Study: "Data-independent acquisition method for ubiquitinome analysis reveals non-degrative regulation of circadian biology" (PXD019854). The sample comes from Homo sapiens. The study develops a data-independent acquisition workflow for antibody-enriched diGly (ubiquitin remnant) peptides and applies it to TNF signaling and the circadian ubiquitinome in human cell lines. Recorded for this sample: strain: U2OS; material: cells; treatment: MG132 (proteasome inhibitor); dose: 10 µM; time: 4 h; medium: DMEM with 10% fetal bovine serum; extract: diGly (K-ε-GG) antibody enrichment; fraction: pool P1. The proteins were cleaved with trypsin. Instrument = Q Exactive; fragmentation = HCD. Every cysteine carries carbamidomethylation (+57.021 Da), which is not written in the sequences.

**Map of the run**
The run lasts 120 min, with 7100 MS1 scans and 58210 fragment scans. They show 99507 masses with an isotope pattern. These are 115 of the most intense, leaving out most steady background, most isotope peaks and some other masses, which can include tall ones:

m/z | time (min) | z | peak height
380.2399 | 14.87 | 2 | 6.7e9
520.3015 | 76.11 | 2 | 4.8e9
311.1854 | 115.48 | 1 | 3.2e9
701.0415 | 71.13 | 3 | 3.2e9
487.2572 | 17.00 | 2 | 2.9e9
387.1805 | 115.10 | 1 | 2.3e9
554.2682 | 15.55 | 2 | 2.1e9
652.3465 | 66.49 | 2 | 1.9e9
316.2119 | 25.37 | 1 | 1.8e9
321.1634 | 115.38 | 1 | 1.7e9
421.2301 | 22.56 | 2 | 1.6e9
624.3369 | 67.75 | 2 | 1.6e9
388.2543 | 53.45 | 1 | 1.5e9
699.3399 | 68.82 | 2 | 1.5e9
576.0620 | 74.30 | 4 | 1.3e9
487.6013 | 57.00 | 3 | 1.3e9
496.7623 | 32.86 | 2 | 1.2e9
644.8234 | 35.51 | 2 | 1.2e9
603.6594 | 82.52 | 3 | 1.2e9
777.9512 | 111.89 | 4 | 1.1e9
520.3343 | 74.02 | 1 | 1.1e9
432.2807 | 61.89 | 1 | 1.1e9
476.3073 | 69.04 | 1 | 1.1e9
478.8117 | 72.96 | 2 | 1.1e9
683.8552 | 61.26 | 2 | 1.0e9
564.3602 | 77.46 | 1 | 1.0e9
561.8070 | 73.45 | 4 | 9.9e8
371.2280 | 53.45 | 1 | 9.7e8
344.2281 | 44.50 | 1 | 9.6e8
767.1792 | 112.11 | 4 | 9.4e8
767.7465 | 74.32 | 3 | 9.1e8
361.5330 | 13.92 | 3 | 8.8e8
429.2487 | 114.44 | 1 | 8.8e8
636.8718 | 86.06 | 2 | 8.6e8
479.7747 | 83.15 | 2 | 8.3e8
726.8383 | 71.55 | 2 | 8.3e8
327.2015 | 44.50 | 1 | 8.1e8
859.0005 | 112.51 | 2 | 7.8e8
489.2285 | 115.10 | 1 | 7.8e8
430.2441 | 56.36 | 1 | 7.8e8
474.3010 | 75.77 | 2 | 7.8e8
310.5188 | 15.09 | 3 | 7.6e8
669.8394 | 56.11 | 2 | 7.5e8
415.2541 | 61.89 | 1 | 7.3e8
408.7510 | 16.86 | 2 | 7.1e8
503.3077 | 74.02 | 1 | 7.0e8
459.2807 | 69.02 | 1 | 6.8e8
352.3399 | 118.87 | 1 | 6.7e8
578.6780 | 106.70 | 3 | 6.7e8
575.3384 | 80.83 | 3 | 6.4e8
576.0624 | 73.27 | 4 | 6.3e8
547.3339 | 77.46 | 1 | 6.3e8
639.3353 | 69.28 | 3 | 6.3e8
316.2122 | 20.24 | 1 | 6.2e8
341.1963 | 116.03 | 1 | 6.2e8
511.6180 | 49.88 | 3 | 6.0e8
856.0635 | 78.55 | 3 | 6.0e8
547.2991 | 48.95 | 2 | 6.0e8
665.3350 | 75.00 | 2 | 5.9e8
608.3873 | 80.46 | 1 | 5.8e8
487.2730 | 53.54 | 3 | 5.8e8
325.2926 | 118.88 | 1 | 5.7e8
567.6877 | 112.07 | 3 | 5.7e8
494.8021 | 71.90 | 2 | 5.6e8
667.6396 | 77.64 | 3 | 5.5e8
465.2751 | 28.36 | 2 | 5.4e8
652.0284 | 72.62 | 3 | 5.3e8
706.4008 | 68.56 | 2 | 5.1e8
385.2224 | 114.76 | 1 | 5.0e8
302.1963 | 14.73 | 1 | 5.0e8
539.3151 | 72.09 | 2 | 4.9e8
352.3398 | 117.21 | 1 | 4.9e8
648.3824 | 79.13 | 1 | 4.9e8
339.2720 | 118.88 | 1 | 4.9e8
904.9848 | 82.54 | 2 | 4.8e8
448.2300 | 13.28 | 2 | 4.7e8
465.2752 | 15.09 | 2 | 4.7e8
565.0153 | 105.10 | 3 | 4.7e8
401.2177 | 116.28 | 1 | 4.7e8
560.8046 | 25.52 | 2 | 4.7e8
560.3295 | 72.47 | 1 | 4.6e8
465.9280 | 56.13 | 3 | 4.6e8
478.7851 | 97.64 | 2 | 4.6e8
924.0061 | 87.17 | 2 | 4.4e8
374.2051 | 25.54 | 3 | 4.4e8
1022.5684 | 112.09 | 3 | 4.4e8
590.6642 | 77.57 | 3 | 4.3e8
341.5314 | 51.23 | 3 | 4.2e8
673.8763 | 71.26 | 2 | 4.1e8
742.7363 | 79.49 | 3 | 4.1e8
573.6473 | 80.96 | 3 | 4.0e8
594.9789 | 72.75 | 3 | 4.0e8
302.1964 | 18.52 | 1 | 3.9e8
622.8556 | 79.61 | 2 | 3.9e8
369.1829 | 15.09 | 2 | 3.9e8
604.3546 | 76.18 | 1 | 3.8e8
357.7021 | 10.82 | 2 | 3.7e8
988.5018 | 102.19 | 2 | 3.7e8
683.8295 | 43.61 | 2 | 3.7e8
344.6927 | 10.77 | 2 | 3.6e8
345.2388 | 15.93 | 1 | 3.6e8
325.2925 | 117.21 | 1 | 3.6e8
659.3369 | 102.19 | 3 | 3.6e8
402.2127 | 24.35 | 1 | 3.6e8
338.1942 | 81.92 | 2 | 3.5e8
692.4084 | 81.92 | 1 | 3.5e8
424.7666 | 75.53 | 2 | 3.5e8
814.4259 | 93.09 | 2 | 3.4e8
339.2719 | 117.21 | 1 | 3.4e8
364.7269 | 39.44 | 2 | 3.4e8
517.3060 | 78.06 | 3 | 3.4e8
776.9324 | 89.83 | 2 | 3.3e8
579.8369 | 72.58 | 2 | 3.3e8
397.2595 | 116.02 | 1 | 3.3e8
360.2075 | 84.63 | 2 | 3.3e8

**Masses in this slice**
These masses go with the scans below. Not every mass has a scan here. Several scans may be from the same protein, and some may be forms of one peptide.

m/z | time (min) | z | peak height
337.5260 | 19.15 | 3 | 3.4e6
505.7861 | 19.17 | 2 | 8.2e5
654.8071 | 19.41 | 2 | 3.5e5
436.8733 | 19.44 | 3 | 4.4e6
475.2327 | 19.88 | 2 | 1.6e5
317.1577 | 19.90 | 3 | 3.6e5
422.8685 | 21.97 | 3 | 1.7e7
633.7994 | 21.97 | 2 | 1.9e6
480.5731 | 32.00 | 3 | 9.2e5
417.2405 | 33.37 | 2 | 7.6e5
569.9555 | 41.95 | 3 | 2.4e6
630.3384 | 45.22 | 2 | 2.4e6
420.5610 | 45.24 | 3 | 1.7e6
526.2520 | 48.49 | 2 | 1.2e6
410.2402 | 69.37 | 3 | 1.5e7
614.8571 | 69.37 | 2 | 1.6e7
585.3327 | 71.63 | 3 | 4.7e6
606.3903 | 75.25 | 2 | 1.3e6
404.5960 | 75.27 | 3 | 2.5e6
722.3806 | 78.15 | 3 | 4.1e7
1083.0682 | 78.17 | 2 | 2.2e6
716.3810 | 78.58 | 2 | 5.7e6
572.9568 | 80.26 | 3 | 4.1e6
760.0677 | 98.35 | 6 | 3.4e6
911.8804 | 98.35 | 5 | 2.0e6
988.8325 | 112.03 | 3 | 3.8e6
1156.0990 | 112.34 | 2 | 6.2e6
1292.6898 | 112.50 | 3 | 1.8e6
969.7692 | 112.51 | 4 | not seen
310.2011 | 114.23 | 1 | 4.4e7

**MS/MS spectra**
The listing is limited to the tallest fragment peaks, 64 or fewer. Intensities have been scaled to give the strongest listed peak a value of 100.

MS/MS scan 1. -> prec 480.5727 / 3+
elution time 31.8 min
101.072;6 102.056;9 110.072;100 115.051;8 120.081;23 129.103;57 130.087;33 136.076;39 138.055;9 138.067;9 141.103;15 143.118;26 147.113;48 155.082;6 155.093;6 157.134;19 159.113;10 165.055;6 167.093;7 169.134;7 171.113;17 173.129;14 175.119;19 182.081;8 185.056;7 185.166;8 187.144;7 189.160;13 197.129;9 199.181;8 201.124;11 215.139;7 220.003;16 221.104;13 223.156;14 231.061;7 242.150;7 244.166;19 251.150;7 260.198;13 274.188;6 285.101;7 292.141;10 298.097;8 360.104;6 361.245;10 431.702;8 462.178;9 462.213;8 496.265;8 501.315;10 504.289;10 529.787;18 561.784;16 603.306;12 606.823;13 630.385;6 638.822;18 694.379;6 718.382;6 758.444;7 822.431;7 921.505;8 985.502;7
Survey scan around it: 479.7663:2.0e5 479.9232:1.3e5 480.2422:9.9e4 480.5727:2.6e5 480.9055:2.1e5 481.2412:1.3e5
Fragment annotation:
m/z 147.113: y1
m/z 260.198: y2
m/z 361.245: y3
m/z 694.379: y6
m/z 822.431: y7
m/z 985.502: y8
m/z 561.784: y9++
m/z 171.113: b2
m/z 129.103: y1-H2O
m/z 130.087: y1-NH3
m/z 630.385: y6-CH4SO
m/z 758.444: y7-CH4SO
m/z 921.505: y8-CH4SO
m/z 529.787: y9-CH4SO++
m/z 143.118: a2
m/z 101.072: imm Q
m/z 110.072: imm H
m/z 136.076: imm Y
What it could be:
1. VAM(+15.99)HYQM(+15.99)SVTLK, 99%

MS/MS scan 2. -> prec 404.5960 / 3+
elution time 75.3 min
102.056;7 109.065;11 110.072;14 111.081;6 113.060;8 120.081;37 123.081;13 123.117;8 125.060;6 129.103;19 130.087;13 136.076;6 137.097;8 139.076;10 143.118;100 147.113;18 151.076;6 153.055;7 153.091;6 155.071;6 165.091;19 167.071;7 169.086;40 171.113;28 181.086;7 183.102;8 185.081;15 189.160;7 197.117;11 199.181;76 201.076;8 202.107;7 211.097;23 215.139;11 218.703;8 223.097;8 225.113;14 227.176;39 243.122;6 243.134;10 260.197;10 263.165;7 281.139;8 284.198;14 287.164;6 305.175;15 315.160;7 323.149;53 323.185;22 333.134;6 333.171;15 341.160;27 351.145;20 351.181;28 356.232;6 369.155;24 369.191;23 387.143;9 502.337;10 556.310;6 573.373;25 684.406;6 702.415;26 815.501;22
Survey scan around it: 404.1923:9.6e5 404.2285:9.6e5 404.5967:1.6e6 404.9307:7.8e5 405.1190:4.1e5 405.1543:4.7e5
Fragment annotation:
m/z 147.113: y1
m/z 260.197: y2
m/z 502.337: y3
m/z 573.373: y4
m/z 702.415: y5
m/z 815.501: y6
m/z 171.113: b2
m/z 284.198: b3
m/z 129.103: y1-H2O
m/z 130.087: y1-NH3
m/z 684.406: y5-H2O
m/z 143.118: a2
m/z 556.310: internal-LEAK(+114.04)
m/z 102.056: imm E
What it could be:
1. GLLLLEAK(+114.04)LK, 99%

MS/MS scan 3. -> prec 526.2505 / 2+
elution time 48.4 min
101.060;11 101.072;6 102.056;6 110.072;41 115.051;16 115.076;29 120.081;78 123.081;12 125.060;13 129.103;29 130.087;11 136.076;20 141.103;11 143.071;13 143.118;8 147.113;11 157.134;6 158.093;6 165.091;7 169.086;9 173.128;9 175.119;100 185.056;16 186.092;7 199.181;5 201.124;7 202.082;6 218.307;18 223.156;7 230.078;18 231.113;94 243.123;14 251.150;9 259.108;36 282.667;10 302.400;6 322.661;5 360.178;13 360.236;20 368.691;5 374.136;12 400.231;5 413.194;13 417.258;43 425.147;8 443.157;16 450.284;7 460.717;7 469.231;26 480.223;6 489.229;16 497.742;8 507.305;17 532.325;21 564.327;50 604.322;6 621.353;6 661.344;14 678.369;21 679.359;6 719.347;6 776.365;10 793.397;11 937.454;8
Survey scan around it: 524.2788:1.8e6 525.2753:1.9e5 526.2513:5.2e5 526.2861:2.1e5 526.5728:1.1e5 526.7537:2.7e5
Fragment annotation:
m/z 175.119: y1
m/z 417.258: y2
m/z 564.327: y3
m/z 678.369: y4
m/z 793.397: y5
m/z 259.108: b2
m/z 374.136: b3
m/z 158.093: y1-NH3
m/z 400.231: y2-NH3
m/z 661.344: y4-NH3
m/z 776.365: y5-NH3
m/z 231.113: a2
m/z 202.082: internal-DN-CO
m/z 230.078: internal-DN
m/z 101.072: imm Q
m/z 120.081: imm F
What it could be:
1. (-17.03)-QFDNFK(+114.04)R, 99%

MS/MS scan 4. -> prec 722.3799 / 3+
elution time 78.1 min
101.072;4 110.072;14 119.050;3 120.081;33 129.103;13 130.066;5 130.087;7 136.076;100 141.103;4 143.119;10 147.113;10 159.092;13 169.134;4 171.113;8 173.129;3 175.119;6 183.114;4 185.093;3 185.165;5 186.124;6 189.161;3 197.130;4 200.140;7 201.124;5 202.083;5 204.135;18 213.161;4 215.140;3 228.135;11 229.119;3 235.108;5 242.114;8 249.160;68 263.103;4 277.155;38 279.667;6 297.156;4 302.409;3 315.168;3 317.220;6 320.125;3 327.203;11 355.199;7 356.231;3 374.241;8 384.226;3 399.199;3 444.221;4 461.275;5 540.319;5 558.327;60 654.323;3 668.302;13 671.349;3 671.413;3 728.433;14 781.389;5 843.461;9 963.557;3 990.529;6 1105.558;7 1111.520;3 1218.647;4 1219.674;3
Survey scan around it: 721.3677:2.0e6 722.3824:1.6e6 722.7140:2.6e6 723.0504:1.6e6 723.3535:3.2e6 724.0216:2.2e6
Fragment annotation:
m/z 147.113: y1
m/z 204.135: y2
m/z 317.220: y3
m/z 374.241: y4
m/z 461.275: y5
m/z 558.327: y6
m/z 279.667: y6++
m/z 671.413: y7
m/z 728.433: y8
m/z 843.461: y9
m/z 990.529: y10
m/z 1105.558: y11
m/z 1218.647: y12
m/z 277.155: b2
m/z 129.103: y1-H2O
m/z 130.087: y1-NH3
m/z 186.124: y2-H2O
m/z 356.231: y4-H2O
m/z 540.319: y6-H2O
m/z 327.203: y7-H2O++
m/z 249.160: a2
m/z 143.119: internal-GL-CO
m/z 171.113: internal-GL
m/z 185.093: internal-PS
m/z 200.140: internal-LN-CO
m/z 201.124: internal-LD-CO
m/z 202.083: internal-NS
m/z 228.135: internal-LN
m/z 229.119: internal-LD
m/z 235.108: internal-DF-CO
m/z 242.114: internal-PSG
m/z 263.103: internal-DF
m/z 297.156: internal-LNS-H2O
m/z 315.168: internal-LNS
m/z 320.125: internal-FDG
m/z 355.199: internal-GLPS
m/z 444.221: internal-SNK(+114.04)
m/z 120.081: imm F
m/z 136.076: imm Y
What it could be:
1. LYLNSNK(+114.04)LDFDGLPSGIGK, 99%

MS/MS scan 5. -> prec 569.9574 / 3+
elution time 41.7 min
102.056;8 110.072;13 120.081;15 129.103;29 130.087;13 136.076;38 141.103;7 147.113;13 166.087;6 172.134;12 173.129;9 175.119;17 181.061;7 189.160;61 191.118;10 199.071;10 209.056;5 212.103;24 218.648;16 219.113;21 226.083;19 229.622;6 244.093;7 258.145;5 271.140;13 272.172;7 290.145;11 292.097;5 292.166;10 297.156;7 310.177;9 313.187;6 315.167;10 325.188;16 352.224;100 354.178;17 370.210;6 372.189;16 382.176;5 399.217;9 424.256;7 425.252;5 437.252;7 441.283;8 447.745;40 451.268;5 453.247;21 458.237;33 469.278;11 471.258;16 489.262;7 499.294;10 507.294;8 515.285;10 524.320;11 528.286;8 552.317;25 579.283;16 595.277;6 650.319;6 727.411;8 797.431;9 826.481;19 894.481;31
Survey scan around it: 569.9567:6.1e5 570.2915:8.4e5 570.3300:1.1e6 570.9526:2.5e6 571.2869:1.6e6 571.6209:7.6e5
Fragment annotation:
m/z 175.119: y1
m/z 290.145: y2
m/z 458.237: y4
m/z 229.622: y4++
m/z 797.431: y6
m/z 399.217: y6++
m/z 894.481: y7
m/z 447.745: y7++
m/z 244.093: b2
m/z 226.083: b2-H2O
m/z 650.319: b6-NH3
m/z 102.056: a1
m/z 325.188: internal-PNL
m/z 424.256: internal-PNLV
m/z 437.252: internal-PPK(+114.04)
What it could be:
1. ENPNLVM(+15.99)PPK(+114.04)PADR, 90%

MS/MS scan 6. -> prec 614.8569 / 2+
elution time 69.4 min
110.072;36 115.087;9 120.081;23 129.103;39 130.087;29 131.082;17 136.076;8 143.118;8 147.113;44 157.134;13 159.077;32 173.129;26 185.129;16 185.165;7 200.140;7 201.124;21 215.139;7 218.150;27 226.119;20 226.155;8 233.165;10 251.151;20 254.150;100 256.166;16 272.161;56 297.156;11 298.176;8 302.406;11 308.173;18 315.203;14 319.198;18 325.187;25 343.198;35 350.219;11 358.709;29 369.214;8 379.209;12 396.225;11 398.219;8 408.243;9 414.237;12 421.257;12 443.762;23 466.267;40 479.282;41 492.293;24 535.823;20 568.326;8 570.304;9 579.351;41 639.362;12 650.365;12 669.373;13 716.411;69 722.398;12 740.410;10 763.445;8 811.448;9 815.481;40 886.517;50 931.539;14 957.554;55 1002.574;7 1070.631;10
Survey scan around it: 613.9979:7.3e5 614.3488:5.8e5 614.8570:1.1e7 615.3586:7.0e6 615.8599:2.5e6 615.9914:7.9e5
Fragment annotation:
m/z 147.113: y1
m/z 218.150: y2
m/z 319.198: y3
m/z 466.267: y4
m/z 579.351: y5
m/z 716.411: y6
m/z 358.709: y6++
m/z 815.481: y7
m/z 408.243: y7++
m/z 886.517: y8
m/z 443.762: y8++
m/z 957.554: y9
m/z 479.282: y9++
m/z 1070.631: y10
m/z 535.823: y10++
m/z 159.077: b2
m/z 272.161: b3
m/z 343.198: b4
m/z 414.237: b5
m/z 650.365: b7
m/z 763.445: b8
m/z 129.103: y1-H2O
m/z 130.087: y1-NH3
m/z 200.140: y2-H2O
m/z 201.124: y2-NH3
m/z 254.150: b3-H2O
m/z 325.187: b4-H2O
m/z 396.225: b5-H2O
m/z 131.082: a2
m/z 315.203: a4
m/z 157.134: internal-LA-CO
m/z 185.129: internal-LA
m/z 251.151: internal-HL
m/z 256.166: internal-LAA
m/z 308.173: internal-AVH
m/z 350.219: internal-VHL
m/z 379.209: internal-AAVH
m/z 398.219: internal-HLF
m/z 421.257: internal-AVHL
m/z 110.072: imm H
m/z 120.081: imm F
What it could be:
1. ASLAAVHLFTAK, 99%

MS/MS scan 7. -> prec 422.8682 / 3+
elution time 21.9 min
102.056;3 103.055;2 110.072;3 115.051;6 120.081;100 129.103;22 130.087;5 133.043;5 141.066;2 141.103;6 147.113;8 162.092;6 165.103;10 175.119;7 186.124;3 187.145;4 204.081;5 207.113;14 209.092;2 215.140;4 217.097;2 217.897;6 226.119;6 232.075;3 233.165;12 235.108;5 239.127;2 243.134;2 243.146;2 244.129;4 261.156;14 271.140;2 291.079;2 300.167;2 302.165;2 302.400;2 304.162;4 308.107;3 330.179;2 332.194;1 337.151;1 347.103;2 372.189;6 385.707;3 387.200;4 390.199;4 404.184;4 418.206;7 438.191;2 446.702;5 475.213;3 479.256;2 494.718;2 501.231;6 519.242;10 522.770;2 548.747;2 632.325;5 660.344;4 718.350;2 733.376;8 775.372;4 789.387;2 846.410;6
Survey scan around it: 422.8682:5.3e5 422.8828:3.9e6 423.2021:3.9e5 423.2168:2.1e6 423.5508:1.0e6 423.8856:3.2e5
Fragment annotation:
m/z 175.119: y1
m/z 304.162: y2
m/z 418.206: y3
m/z 660.344: y4
m/z 775.372: y5
m/z 846.410: y6
m/z 494.718: y7-H2O++
m/z 233.165: a2
m/z 204.081: internal-CA-CO
m/z 232.075: internal-CA
m/z 308.107: internal-FC
m/z 347.103: internal-CAD
m/z 102.056: imm E
m/z 120.081: imm F
m/z 133.043: imm C(cam)
What it could be:
1. LFCADK(+114.04)NER, 99%

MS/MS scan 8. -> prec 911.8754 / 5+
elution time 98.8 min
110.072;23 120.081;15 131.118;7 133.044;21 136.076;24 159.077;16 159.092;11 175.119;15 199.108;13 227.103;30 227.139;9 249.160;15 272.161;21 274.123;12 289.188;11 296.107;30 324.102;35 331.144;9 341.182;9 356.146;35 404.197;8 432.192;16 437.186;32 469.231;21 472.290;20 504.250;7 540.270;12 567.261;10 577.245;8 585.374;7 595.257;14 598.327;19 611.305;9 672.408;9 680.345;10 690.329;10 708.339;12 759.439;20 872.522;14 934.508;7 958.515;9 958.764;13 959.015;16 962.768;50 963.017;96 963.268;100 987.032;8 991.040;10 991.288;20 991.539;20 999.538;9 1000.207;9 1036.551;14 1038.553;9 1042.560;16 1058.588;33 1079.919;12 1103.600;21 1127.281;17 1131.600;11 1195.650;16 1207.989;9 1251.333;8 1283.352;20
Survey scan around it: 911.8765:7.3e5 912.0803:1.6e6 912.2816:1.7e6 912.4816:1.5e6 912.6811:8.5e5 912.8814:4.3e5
Fragment annotation:
m/z 175.119: y1
m/z 472.290: y4
m/z 585.374: y5
m/z 672.408: y6
m/z 759.439: y7
m/z 872.522: y8
m/z 1058.588: y10
m/z 1195.650: y11
m/z 598.327: y11++
m/z 1038.553: y19++
m/z 1131.600: y21++
m/z 999.538: y26+++
m/z 1079.919: y28+++
m/z 1103.600: y29+++
m/z 1127.281: y30+++
m/z 1207.989: y32+++
m/z 1283.352: y34+++
m/z 159.077: b2
m/z 272.161: b3
m/z 432.192: b4
m/z 595.257: b5
m/z 708.339: b6
m/z 577.245: b5-H2O
m/z 690.329: b6-H2O
m/z 404.197: a4
m/z 567.261: a5
m/z 680.345: a6
m/z 331.144: internal-GLC
m/z 356.146: internal-PEE
m/z 437.186: internal-LCY
m/z 469.231: internal-LPEE
m/z 540.270: internal-PEELA
m/z 611.305: internal-PEELAA
m/z 110.072: imm H
m/z 133.044: imm C(cam)
m/z 136.076: imm Y
What it could be:
1. TGLCYLPEELAALQK(+114.04)LEHLSVSHNNLTTLHGELSSLPSLR, 99%

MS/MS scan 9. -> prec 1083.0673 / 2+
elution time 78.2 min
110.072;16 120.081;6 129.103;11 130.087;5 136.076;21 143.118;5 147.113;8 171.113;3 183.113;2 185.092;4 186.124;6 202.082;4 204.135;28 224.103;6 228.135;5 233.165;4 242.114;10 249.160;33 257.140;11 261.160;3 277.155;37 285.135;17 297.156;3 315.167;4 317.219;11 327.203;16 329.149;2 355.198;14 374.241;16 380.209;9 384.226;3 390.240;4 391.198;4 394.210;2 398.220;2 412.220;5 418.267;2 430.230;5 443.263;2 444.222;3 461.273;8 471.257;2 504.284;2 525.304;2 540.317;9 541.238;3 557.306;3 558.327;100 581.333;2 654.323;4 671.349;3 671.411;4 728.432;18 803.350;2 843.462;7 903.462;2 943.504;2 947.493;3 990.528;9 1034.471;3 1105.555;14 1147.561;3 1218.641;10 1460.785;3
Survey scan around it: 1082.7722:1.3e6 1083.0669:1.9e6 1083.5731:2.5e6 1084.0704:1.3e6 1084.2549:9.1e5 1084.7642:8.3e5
The same neutral mass as scan 4, at another charge and at about the same time. The peaks in common include that scan's y5, y6, y7, y8, y9, y10, y11 and y12.
Fragment annotation:
m/z 147.113: y1
m/z 204.135: y2
m/z 317.219: y3
m/z 374.241: y4
m/z 461.273: y5
m/z 558.327: y6
m/z 671.411: y7
m/z 728.432: y8
m/z 843.462: y9
m/z 990.528: y10
m/z 1105.555: y11
m/z 1218.641: y12
m/z 1460.785: y13
m/z 277.155: b2
m/z 390.240: b3
m/z 504.284: b4
m/z 947.493: b7
m/z 129.103: y1-H2O
m/z 130.087: y1-NH3
m/z 186.124: y2-H2O
m/z 443.263: y5-H2O
m/z 540.317: y6-H2O
m/z 249.160: a2
m/z 143.118: internal-GL-CO
m/z 171.113: internal-GL
m/z 185.092: internal-PS
m/z 202.082: internal-NS
m/z 224.103: internal-PSG-H2O
m/z 228.135: internal-LN
m/z 242.114: internal-PSG
m/z 297.156: internal-LNS-H2O
m/z 315.167: internal-LNS
m/z 355.198: internal-GLPS
m/z 391.198: internal-YLN
m/z 412.220: internal-PSGIG
m/z 444.222: internal-SNK(+114.04)
m/z 471.257: internal-K(+114.04)LD
m/z 557.306: internal-SNK(+114.04)L
m/z 120.081: imm F
m/z 136.076: imm Y
What it could be:
1. LYLNSNK(+114.04)LDFDGLPSGIGK, 99%

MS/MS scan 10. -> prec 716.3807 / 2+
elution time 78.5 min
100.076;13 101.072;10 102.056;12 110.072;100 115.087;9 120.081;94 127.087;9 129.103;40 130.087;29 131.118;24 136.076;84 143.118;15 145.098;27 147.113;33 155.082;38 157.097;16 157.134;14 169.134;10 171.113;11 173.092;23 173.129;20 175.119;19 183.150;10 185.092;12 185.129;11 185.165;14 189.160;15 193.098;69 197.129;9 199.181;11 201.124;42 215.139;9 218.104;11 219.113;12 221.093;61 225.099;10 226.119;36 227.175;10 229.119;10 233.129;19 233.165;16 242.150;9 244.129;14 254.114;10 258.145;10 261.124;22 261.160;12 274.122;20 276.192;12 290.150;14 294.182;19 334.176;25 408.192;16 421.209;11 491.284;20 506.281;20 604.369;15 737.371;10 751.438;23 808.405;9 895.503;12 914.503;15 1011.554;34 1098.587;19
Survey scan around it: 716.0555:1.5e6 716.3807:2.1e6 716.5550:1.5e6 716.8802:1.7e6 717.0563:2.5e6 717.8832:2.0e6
Fragment annotation: nothing assigned
What it could be: no reliable match

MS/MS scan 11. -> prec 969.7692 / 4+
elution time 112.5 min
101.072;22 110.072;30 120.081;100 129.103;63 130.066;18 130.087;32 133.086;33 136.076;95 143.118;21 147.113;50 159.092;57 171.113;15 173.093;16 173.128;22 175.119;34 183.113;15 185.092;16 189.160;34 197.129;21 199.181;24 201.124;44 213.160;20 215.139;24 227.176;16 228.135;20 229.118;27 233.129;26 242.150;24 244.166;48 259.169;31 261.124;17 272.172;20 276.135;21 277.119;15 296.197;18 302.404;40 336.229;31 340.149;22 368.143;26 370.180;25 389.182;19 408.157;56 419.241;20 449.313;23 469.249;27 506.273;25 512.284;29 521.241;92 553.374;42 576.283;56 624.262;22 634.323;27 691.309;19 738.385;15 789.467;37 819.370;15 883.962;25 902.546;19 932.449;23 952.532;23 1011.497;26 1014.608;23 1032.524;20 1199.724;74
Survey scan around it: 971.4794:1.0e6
Fragment annotation:
m/z 175.119: y1
m/z 272.172: y2
m/z 419.241: y3
m/z 506.273: y4
m/z 789.467: y7
m/z 902.546: y8
m/z 1199.724: y11
m/z 227.176: b2
m/z 1011.497: b9
m/z 296.197: b3-H2O
m/z 199.181: a2
m/z 389.182: internal-PYQ
m/z 408.157: internal-M(+15.99)PY
m/z 101.072: imm Q
m/z 110.072: imm H
m/z 120.081: imm F
m/z 136.076: imm Y
m/z 159.092: imm W
What it could be:
1. LLSHDQVAM(+15.99)PYQWEYPYLLSILPSLLGLLSFPR, 90%

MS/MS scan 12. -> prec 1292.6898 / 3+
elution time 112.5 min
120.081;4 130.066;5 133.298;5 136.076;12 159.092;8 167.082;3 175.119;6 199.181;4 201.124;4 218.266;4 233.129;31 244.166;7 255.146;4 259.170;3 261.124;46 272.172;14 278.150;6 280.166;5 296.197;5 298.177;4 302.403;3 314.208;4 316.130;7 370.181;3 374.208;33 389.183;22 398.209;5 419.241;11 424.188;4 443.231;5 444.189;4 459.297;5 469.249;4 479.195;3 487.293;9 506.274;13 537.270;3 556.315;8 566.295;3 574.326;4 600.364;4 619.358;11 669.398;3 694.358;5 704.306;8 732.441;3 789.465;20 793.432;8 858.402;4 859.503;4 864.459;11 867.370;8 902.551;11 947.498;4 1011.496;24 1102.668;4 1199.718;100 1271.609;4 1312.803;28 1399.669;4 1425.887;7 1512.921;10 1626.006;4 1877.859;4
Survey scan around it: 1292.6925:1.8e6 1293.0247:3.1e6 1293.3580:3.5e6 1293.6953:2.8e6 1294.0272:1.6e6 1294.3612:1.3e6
Same neutral mass as scan 11, in a different charge state and at about the same time. The peaks in common include that scan's b9, y1, y2, y3, y4, y7, y8 and y11.
Fragment annotation:
m/z 175.119: y1
m/z 272.172: y2
m/z 419.241: y3
m/z 506.274: y4
m/z 619.358: y5
m/z 732.441: y6
m/z 789.465: y7
m/z 902.551: y8
m/z 1102.668: y10
m/z 1199.718: y11
m/z 600.364: y11++
m/z 1312.803: y12
m/z 1425.887: y13
m/z 1512.921: y14
m/z 1626.006: y15
m/z 314.208: b3
m/z 566.295: b5
m/z 694.358: b6
m/z 864.459: b8
m/z 1011.496: b9
m/z 1271.609: b11
m/z 1399.669: b12
m/z 1877.859: b15
m/z 255.146: y2-NH3
m/z 296.197: b3-H2O
m/z 947.498: b9-CH4SO
m/z 199.181: a2
m/z 201.124: internal-LS
m/z 233.129: internal-PY-CO
m/z 261.124: internal-PY
m/z 280.166: internal-LPS-H2O
m/z 298.177: internal-LPS
m/z 316.130: internal-WE
m/z 374.208: internal-PYL
m/z 389.183: internal-PYQ
m/z 424.188: internal-YPY
m/z 444.189: internal-QWE
m/z 479.195: internal-WEY
m/z 487.293: internal-PYLL
m/z 537.270: internal-YPYL
m/z 574.326: internal-PYLLS
m/z 704.306: internal-PYQWE
m/z 867.370: internal-PYQWEY
m/z 120.081: imm F
m/z 136.076: imm Y
m/z 159.092: imm W
What it could be:
1. LLSHDQVAM(+15.99)PYQWEYPYLLSILPSLLGLLSFPR, 99%

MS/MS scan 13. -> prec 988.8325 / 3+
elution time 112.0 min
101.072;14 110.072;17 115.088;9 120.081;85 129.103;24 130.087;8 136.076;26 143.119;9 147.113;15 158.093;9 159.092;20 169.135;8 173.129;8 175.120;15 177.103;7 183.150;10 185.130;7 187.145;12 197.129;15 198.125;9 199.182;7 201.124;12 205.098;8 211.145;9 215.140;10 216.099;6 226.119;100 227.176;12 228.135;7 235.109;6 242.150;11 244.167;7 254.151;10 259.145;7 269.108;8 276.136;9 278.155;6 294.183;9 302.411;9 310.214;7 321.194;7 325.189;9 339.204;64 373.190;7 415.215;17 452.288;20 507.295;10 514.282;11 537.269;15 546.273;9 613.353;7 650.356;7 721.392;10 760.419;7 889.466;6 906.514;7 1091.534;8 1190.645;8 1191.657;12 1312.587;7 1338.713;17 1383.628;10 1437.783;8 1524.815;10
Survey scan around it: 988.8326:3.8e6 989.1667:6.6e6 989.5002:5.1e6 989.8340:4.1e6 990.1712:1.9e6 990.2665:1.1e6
Fragment annotation:
m/z 147.113: y1
m/z 278.155: y2
m/z 415.215: y3
m/z 514.282: y4
m/z 613.353: y5
m/z 760.419: y6
m/z 1312.587: y10
m/z 1383.628: y11
m/z 130.087: y1-NH3
m/z 129.103: a2
m/z 242.150: internal-IAG
m/z 101.072: imm Q
m/z 110.072: imm H
m/z 120.081: imm F
m/z 136.076: imm Y
What it could be:
1. VGFQSFFSLIAGLTIACNDYFVVHMK, 90%

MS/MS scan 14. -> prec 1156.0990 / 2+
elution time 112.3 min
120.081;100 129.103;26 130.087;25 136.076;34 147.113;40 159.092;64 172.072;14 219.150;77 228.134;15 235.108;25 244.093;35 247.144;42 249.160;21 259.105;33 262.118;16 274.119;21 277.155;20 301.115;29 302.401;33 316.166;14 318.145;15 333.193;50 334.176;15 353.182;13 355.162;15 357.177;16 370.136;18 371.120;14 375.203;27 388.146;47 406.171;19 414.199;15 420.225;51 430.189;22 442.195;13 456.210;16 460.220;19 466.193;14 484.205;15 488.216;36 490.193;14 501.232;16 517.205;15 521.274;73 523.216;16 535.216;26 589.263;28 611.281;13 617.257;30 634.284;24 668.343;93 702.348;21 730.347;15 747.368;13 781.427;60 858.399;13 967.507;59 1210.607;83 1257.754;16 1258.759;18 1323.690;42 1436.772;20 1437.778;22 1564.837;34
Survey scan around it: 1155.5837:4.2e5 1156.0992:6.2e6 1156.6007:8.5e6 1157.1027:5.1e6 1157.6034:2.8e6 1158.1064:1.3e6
Fragment annotation:
m/z 147.113: y1
m/z 333.193: y2
m/z 420.225: y3
m/z 521.274: y4
m/z 668.343: y5
m/z 781.427: y6
m/z 967.507: y7
m/z 1210.607: y9
m/z 1323.690: y10
m/z 1436.772: y11
m/z 1564.837: y13
m/z 247.144: b2
m/z 334.176: b3
m/z 634.284: b6
m/z 747.368: b7
m/z 129.103: y1-H2O
m/z 130.087: y1-NH3
m/z 316.166: b3-H2O
m/z 488.216: b5-NH3
m/z 617.257: b6-NH3
m/z 730.347: b7-NH3
m/z 858.399: b9-NH3
m/z 219.150: a2
m/z 172.072: internal-GN
m/z 235.108: internal-FS
m/z 244.093: internal-NE
m/z 259.105: internal-SGN
m/z 274.119: internal-SW
m/z 301.115: internal-GNE
m/z 357.177: internal-NEL
m/z 388.146: internal-SGNE
m/z 406.171: internal-FSGN
m/z 414.199: internal-GNEL
m/z 430.189: internal-GWW
m/z 120.081: imm F
m/z 159.092: imm W
m/z 1437.778: y11 13C
What it could be:
1. VFSGNELGALLGWWLFTSWK, 99%

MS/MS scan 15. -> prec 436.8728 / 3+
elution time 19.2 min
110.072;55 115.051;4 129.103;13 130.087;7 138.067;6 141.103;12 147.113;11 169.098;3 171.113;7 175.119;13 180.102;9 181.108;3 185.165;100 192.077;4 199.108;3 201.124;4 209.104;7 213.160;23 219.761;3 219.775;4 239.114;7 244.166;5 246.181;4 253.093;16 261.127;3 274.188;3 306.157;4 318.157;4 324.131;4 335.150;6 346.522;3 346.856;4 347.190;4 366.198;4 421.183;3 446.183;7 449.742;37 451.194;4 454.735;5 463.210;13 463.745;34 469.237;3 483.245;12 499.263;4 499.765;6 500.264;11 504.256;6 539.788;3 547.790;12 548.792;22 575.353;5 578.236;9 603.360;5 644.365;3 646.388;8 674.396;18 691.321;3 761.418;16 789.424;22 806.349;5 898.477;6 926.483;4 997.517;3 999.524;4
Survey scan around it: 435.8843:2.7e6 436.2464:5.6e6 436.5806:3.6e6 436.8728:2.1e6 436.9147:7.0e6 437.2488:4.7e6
Fragment annotation:
m/z 175.119: y1
m/z 335.150: y2
m/z 463.210: y3
m/z 578.236: y4
m/z 691.321: y5
m/z 806.349: y6
m/z 261.127: b2
m/z 446.183: y3-NH3
What it could be:
1. IM(+15.99)K(+114.04)DLDQCR, 90%

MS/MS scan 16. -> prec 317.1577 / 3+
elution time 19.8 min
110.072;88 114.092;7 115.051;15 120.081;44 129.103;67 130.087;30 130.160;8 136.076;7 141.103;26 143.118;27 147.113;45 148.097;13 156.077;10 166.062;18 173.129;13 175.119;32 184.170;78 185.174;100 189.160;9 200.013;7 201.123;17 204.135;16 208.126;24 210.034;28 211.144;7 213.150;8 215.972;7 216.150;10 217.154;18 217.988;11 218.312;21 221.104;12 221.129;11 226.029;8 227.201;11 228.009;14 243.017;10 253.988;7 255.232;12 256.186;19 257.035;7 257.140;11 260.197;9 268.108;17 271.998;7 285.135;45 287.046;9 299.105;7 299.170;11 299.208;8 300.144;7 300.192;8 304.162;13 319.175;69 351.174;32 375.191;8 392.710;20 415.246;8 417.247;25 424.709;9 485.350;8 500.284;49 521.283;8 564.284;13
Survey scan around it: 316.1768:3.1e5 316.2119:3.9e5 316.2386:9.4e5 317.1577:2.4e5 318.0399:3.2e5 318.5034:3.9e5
Fragment annotation:
m/z 175.119: y1
m/z 304.162: y2
m/z 417.247: y3
m/z 564.284: y4
m/z 351.174: y5++
m/z 424.709: y6++
m/z 500.284: y4-CH4SO
m/z 319.175: y5-CH4SO++
m/z 392.710: y6-CH4SO++
m/z 221.129: a2
m/z 110.072: imm H
m/z 120.081: imm F
What it could be:
1. TFHM(+15.99)LER, 99%

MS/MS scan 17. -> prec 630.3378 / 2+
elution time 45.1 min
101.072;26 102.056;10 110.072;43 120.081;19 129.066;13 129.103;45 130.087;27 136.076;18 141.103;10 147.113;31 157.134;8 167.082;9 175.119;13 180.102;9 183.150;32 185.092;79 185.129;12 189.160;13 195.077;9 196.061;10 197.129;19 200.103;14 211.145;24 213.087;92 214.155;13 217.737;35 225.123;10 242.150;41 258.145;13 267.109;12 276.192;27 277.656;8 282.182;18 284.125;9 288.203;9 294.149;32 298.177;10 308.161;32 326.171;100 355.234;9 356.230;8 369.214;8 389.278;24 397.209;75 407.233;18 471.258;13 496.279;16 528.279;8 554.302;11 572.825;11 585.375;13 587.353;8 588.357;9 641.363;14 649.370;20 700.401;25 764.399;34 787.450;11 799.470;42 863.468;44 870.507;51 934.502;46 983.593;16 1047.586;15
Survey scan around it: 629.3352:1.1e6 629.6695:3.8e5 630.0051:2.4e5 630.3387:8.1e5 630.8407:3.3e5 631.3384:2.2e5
Fragment annotation:
m/z 147.113: y1
m/z 294.149: y2
m/z 407.233: y3
m/z 649.370: y4
m/z 764.399: y5
m/z 863.468: y6
m/z 934.502: y7
m/z 1047.586: y8
m/z 572.825: y9++
m/z 213.087: b2
m/z 326.171: b3
m/z 397.209: b4
m/z 496.279: b5
m/z 129.103: y1-H2O
m/z 130.087: y1-NH3
m/z 585.375: y4-CH4SO
m/z 700.401: y5-CH4SO
m/z 799.470: y6-CH4SO
m/z 870.507: y7-CH4SO
m/z 983.593: y8-CH4SO
m/z 195.077: b2-H2O
m/z 308.161: b3-H2O
m/z 185.092: a2
m/z 298.177: a3
m/z 369.214: a4
m/z 157.134: internal-LA-CO
m/z 183.150: internal-PL-CO
m/z 185.129: internal-LA
m/z 211.145: internal-PL
m/z 282.182: internal-PLA
m/z 356.230: internal-K(+114.04)I
m/z 471.258: internal-DK(+114.04)I
m/z 528.279: internal-AVDK(+114.04)
What it could be:
1. DPLAVDK(+114.04)IM(+15.99)K, 99%

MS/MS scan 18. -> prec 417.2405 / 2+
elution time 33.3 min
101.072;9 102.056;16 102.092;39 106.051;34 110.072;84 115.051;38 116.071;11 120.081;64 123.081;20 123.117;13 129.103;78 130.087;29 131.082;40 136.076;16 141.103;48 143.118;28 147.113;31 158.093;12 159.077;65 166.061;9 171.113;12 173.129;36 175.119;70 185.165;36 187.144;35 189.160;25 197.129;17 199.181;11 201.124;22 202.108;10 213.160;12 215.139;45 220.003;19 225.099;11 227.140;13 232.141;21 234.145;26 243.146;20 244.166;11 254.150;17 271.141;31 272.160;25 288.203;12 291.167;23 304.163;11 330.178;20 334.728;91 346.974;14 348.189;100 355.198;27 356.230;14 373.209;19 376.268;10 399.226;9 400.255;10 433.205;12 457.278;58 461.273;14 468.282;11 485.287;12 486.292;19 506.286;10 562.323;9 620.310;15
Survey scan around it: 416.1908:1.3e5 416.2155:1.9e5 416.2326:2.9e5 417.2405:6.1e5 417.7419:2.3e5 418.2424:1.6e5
Fragment annotation:
m/z 106.051: y1
m/z 348.189: y2
m/z 461.273: y3
m/z 562.323: y4
m/z 159.077: b2
m/z 272.160: b3
m/z 373.209: b4
m/z 486.292: b5
m/z 330.178: y2-H2O
m/z 254.150: b3-H2O
m/z 355.198: b4-H2O
m/z 468.282: b5-H2O
m/z 131.082: a2
m/z 244.166: a3
m/z 457.278: internal-TLK(+114.04)
What it could be:
1. TGITLK(+114.04)S, 99%

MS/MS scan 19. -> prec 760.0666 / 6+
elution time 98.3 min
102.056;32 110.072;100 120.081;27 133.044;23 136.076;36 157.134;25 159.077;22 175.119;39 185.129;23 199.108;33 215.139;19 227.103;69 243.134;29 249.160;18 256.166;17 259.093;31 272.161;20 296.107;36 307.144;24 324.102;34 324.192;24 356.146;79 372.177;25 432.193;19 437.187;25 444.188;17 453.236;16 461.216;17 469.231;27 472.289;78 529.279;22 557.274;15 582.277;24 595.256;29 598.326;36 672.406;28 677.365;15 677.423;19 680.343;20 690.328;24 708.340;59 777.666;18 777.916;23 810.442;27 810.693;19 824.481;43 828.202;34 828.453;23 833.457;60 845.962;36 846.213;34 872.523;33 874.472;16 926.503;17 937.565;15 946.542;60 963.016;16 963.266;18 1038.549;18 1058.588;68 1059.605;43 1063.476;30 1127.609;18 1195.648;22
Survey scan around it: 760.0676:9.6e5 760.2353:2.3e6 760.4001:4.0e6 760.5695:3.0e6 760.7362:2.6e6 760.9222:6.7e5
Same neutral mass as scan 8, at another charge and at about the same time. Shared peaks include scan 8's y1, y4, y6, y8, y10, y11, y11++ and y19++.
Fragment annotation:
m/z 175.119: y1
m/z 472.289: y4
m/z 672.406: y6
m/z 872.523: y8
m/z 1058.588: y10
m/z 1195.648: y11
m/z 598.326: y11++
m/z 926.503: y17++
m/z 1038.549: y19++
m/z 159.077: b2
m/z 272.161: b3
m/z 432.193: b4
m/z 595.256: b5
m/z 708.340: b6
m/z 1063.476: b9
m/z 690.328: b6-H2O
m/z 680.343: a6
m/z 256.166: internal-LAA
m/z 356.146: internal-PEE
m/z 372.177: internal-EEL
m/z 437.187: internal-LCY
m/z 469.231: internal-LPEE
m/z 102.056: imm E
m/z 110.072: imm H
m/z 133.044: imm C(cam)
m/z 136.076: imm Y
What it could be:
1. TGLCYLPEELAALQK(+114.04)LEHLSVSHNNLTTLHGELSSLPSLR, 90%
Probable second peptide in the scan: FGANAILGVSLAVCK/2 at m/z 760.42, with y2 307.144, b5 461.216, y6 677.365, y8 833.457, y9 946.542

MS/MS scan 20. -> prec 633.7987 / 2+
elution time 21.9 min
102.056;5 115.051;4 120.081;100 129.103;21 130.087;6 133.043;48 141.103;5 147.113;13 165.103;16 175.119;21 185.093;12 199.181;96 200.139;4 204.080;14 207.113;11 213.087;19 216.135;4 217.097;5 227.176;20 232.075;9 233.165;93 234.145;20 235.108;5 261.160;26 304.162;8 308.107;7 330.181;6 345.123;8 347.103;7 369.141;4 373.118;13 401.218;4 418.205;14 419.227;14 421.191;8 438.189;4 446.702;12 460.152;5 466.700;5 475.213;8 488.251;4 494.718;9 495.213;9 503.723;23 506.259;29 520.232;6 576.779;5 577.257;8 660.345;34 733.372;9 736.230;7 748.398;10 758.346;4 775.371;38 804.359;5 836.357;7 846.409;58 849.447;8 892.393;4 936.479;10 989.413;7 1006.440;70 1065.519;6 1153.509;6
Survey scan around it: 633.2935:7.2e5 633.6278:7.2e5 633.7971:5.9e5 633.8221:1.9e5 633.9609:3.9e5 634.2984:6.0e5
The same neutral mass as scan 7, in a different charge state and at about the same time. Shared peaks include scan 7's y1, y2, y3, y4, y5 and y6.
Fragment annotation:
m/z 175.119: y1
m/z 304.162: y2
m/z 418.205: y3
m/z 660.345: y4
m/z 775.371: y5
m/z 846.409: y6
m/z 1006.440: y7
m/z 503.723: y7++
m/z 1153.509: y8
m/z 577.257: y8++
m/z 261.160: b2
m/z 421.191: b3
m/z 758.346: y5-NH3
m/z 989.413: y7-NH3
m/z 494.718: y7-H2O++
m/z 495.213: y7-NH3++
m/z 233.165: a2
m/z 204.080: internal-CA-CO
m/z 232.075: internal-CA
m/z 308.107: internal-FC
m/z 347.103: internal-CAD
m/z 102.056: imm E
m/z 120.081: imm F
m/z 133.043: imm C(cam)
What it could be:
1. LFCADK(+114.04)NER, 99%

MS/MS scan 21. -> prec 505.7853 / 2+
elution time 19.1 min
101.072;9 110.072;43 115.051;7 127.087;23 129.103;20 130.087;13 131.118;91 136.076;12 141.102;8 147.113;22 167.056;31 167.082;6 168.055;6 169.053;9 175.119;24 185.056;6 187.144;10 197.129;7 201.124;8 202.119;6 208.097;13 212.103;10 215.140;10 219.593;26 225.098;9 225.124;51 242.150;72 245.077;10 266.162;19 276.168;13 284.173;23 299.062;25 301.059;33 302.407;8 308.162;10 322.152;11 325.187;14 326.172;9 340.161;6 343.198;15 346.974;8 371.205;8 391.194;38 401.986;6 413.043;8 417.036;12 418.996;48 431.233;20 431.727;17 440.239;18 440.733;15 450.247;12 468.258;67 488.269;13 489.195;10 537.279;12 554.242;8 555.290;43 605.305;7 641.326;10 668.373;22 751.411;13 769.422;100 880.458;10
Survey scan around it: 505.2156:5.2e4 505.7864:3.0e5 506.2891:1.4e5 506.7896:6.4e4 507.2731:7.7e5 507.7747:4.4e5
Fragment annotation:
m/z 147.113: y1
m/z 284.173: y2
m/z 371.205: y3
m/z 468.258: y4
m/z 555.290: y5
m/z 668.373: y6
m/z 769.422: y7
m/z 242.150: b2
m/z 343.198: b3
m/z 129.103: y1-H2O
m/z 130.087: y1-NH3
m/z 266.162: y2-H2O
m/z 450.247: y4-H2O
m/z 537.279: y5-H2O
m/z 751.411: y7-H2O
m/z 880.458: y8-NH3
m/z 440.239: y8-H2O++
m/z 440.733: y8-NH3++
m/z 225.124: b2-NH3
m/z 325.187: b3-H2O
m/z 326.172: b3-NH3
m/z 187.144: internal-TL-CO
m/z 197.129: internal-TL-H2O
m/z 201.124: internal-LS
m/z 215.140: internal-TL
m/z 225.098: internal-SH
m/z 322.152: internal-PSH
m/z 101.072: imm Q
m/z 110.072: imm H
What it could be:
1. LQTLSPSHK, 99%

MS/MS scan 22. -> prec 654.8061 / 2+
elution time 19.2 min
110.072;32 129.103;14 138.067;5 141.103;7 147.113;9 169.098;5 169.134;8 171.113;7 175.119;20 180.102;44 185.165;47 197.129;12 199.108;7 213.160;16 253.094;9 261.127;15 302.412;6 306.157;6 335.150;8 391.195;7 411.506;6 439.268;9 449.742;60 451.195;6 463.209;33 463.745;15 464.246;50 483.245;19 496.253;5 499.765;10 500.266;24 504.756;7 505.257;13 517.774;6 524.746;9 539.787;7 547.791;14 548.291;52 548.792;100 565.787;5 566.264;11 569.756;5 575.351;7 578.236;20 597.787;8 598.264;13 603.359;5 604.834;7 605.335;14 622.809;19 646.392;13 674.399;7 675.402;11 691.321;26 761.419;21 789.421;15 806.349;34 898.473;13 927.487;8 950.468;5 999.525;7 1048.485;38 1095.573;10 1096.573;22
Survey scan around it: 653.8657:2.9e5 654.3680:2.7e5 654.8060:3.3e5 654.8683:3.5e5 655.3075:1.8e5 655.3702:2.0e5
The same neutral mass as scan 15, in a different charge state and at about the same time. Shared peaks include that scan's b2, y1, y2, y3, y4, y5 and y6.
Fragment annotation:
m/z 175.119: y1
m/z 335.150: y2
m/z 463.209: y3
m/z 578.236: y4
m/z 691.321: y5
m/z 806.349: y6
m/z 1048.485: y7
m/z 524.746: y7++
m/z 598.264: y8++
m/z 261.127: b2
m/z 566.264: y8-CH4SO++
m/z 197.129: b2-CH4SO
m/z 439.268: b3-CH4SO
m/z 622.809: precursor-CH4SO++
What it could be:
1. IM(+15.99)K(+114.04)DLDQCR, 99%

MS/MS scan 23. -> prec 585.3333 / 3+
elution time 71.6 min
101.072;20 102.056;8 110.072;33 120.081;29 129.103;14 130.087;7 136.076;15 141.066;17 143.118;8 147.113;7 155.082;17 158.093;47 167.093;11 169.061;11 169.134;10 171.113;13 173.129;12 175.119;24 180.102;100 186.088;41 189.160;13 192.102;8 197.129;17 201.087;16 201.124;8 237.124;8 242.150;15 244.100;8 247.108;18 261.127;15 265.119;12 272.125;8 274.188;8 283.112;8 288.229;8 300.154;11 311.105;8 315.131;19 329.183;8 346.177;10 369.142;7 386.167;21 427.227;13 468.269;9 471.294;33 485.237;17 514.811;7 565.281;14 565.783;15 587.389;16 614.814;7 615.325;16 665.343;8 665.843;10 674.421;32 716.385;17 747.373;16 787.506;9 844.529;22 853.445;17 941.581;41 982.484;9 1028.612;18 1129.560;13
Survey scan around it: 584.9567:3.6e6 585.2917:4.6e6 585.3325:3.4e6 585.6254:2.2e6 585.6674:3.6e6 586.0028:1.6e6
Fragment annotation:
m/z 175.119: y1
m/z 587.389: y5
m/z 674.421: y6
m/z 787.506: y7
m/z 844.529: y8
m/z 941.581: y9
m/z 471.294: y9++
m/z 1028.612: y10
m/z 514.811: y10++
m/z 186.088: b2
m/z 315.131: b3
m/z 386.167: b4
m/z 485.237: b5
m/z 169.061: b2-NH3
m/z 369.142: b4-NH3
m/z 158.093: a2
m/z 300.154: internal-EAV
m/z 102.056: imm E
What it could be:
1. NAEAVLQSPGLSGKVKR, 90%

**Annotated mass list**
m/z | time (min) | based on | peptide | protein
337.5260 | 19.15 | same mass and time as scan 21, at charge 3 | LQTLSPSHK | ZC2HC1A
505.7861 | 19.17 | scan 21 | LQTLSPSHK | ZC2HC1A
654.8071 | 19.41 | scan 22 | IM(+15.99)K(+114.04)DLDQCR | S100A10
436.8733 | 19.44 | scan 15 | IM(+15.99)K(+114.04)DLDQCR | S100A10
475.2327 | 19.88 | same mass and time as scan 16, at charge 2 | TFHM(+15.99)LER | FIBP
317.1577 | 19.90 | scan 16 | TFHM(+15.99)LER | FIBP
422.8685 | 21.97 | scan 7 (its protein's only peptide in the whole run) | LFCADK(+114.04)NER | AGO1 (rests on one peptide)
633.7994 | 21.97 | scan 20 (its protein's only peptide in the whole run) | LFCADK(+114.04)NER | AGO1 (rests on one peptide)
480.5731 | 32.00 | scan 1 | VAM(+15.99)HYQM(+15.99)SVTLK | JAGN1
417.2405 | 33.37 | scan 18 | TGITLK(+114.04)S | FIBP
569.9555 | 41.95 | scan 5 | ENPNLVM(+15.99)PPK(+114.04)PADR | FLII
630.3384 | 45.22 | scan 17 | DPLAVDK(+114.04)IM(+15.99)K | S100A10
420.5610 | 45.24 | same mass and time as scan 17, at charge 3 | DPLAVDK(+114.04)IM(+15.99)K | S100A10
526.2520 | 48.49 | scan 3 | (-17.03)-QFDNFK(+114.04)R | FIBP
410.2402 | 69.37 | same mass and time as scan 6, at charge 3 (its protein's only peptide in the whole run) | ASLAAVHLFTAK | VPS51 (rests on one peptide)
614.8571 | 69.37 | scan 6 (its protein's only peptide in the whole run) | ASLAAVHLFTAK | VPS51 (rests on one peptide)
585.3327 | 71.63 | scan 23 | NAEAVLQSPGLSGKVKR | FLII
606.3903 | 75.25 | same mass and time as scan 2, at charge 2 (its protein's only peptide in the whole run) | GLLLLEAK(+114.04)LK | GRPEL2 (rests on one peptide)
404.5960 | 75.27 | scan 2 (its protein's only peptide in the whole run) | GLLLLEAK(+114.04)LK | GRPEL2 (rests on one peptide)
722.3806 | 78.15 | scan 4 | LYLNSNK(+114.04)LDFDGLPSGIGK | FLII
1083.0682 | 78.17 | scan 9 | LYLNSNK(+114.04)LDFDGLPSGIGK | FLII
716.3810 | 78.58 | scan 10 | unassigned | -
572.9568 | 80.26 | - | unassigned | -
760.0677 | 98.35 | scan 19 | TGLCYLPEELAALQK(+114.04)LEHLSVSHNNLTTLHGELSSLPSLR | FLII
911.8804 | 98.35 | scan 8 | TGLCYLPEELAALQK(+114.04)LEHLSVSHNNLTTLHGELSSLPSLR | FLII
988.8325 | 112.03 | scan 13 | VGFQSFFSLIAGLTIACNDYFVVHMK | S100A10
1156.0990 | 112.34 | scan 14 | VFSGNELGALLGWWLFTSWK | PGM2
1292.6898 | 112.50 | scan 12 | LLSHDQVAM(+15.99)PYQWEYPYLLSILPSLLGLLSFPR | JAGN1
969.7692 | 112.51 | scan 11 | LLSHDQVAM(+15.99)PYQWEYPYLLSILPSLLGLLSFPR | JAGN1
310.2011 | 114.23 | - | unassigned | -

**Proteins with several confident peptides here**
- Scans 1, 11 and 12: 2 peptides of Protein jagunal homolog 1 (JAGN1, Q8N5M9). These scans cover residues 23-34 and 62-94 of its 183 residues.
- Scans 3, 16 and 18: 3 peptides of Acidic fibroblast growth factor intracellular-binding protein (FIBP, O43427). These scans cover residues 62-68, 127-133 and 137-143 of its 364 residues.
- Scans 4, 5, 8, 9, 19 and 23: 4 peptides of Protein flightless-1 homolog (FLII, Q13045). These scans cover residues 43-82, 297-315, 372-385 and 849-865 of its 1269 residues.
- Scans 13, 15, 17 and 22: 3 peptides of Protein S100-A10 (S100A10, P60903). These scans cover residues 48-63 and 67-92 of its 97 residues.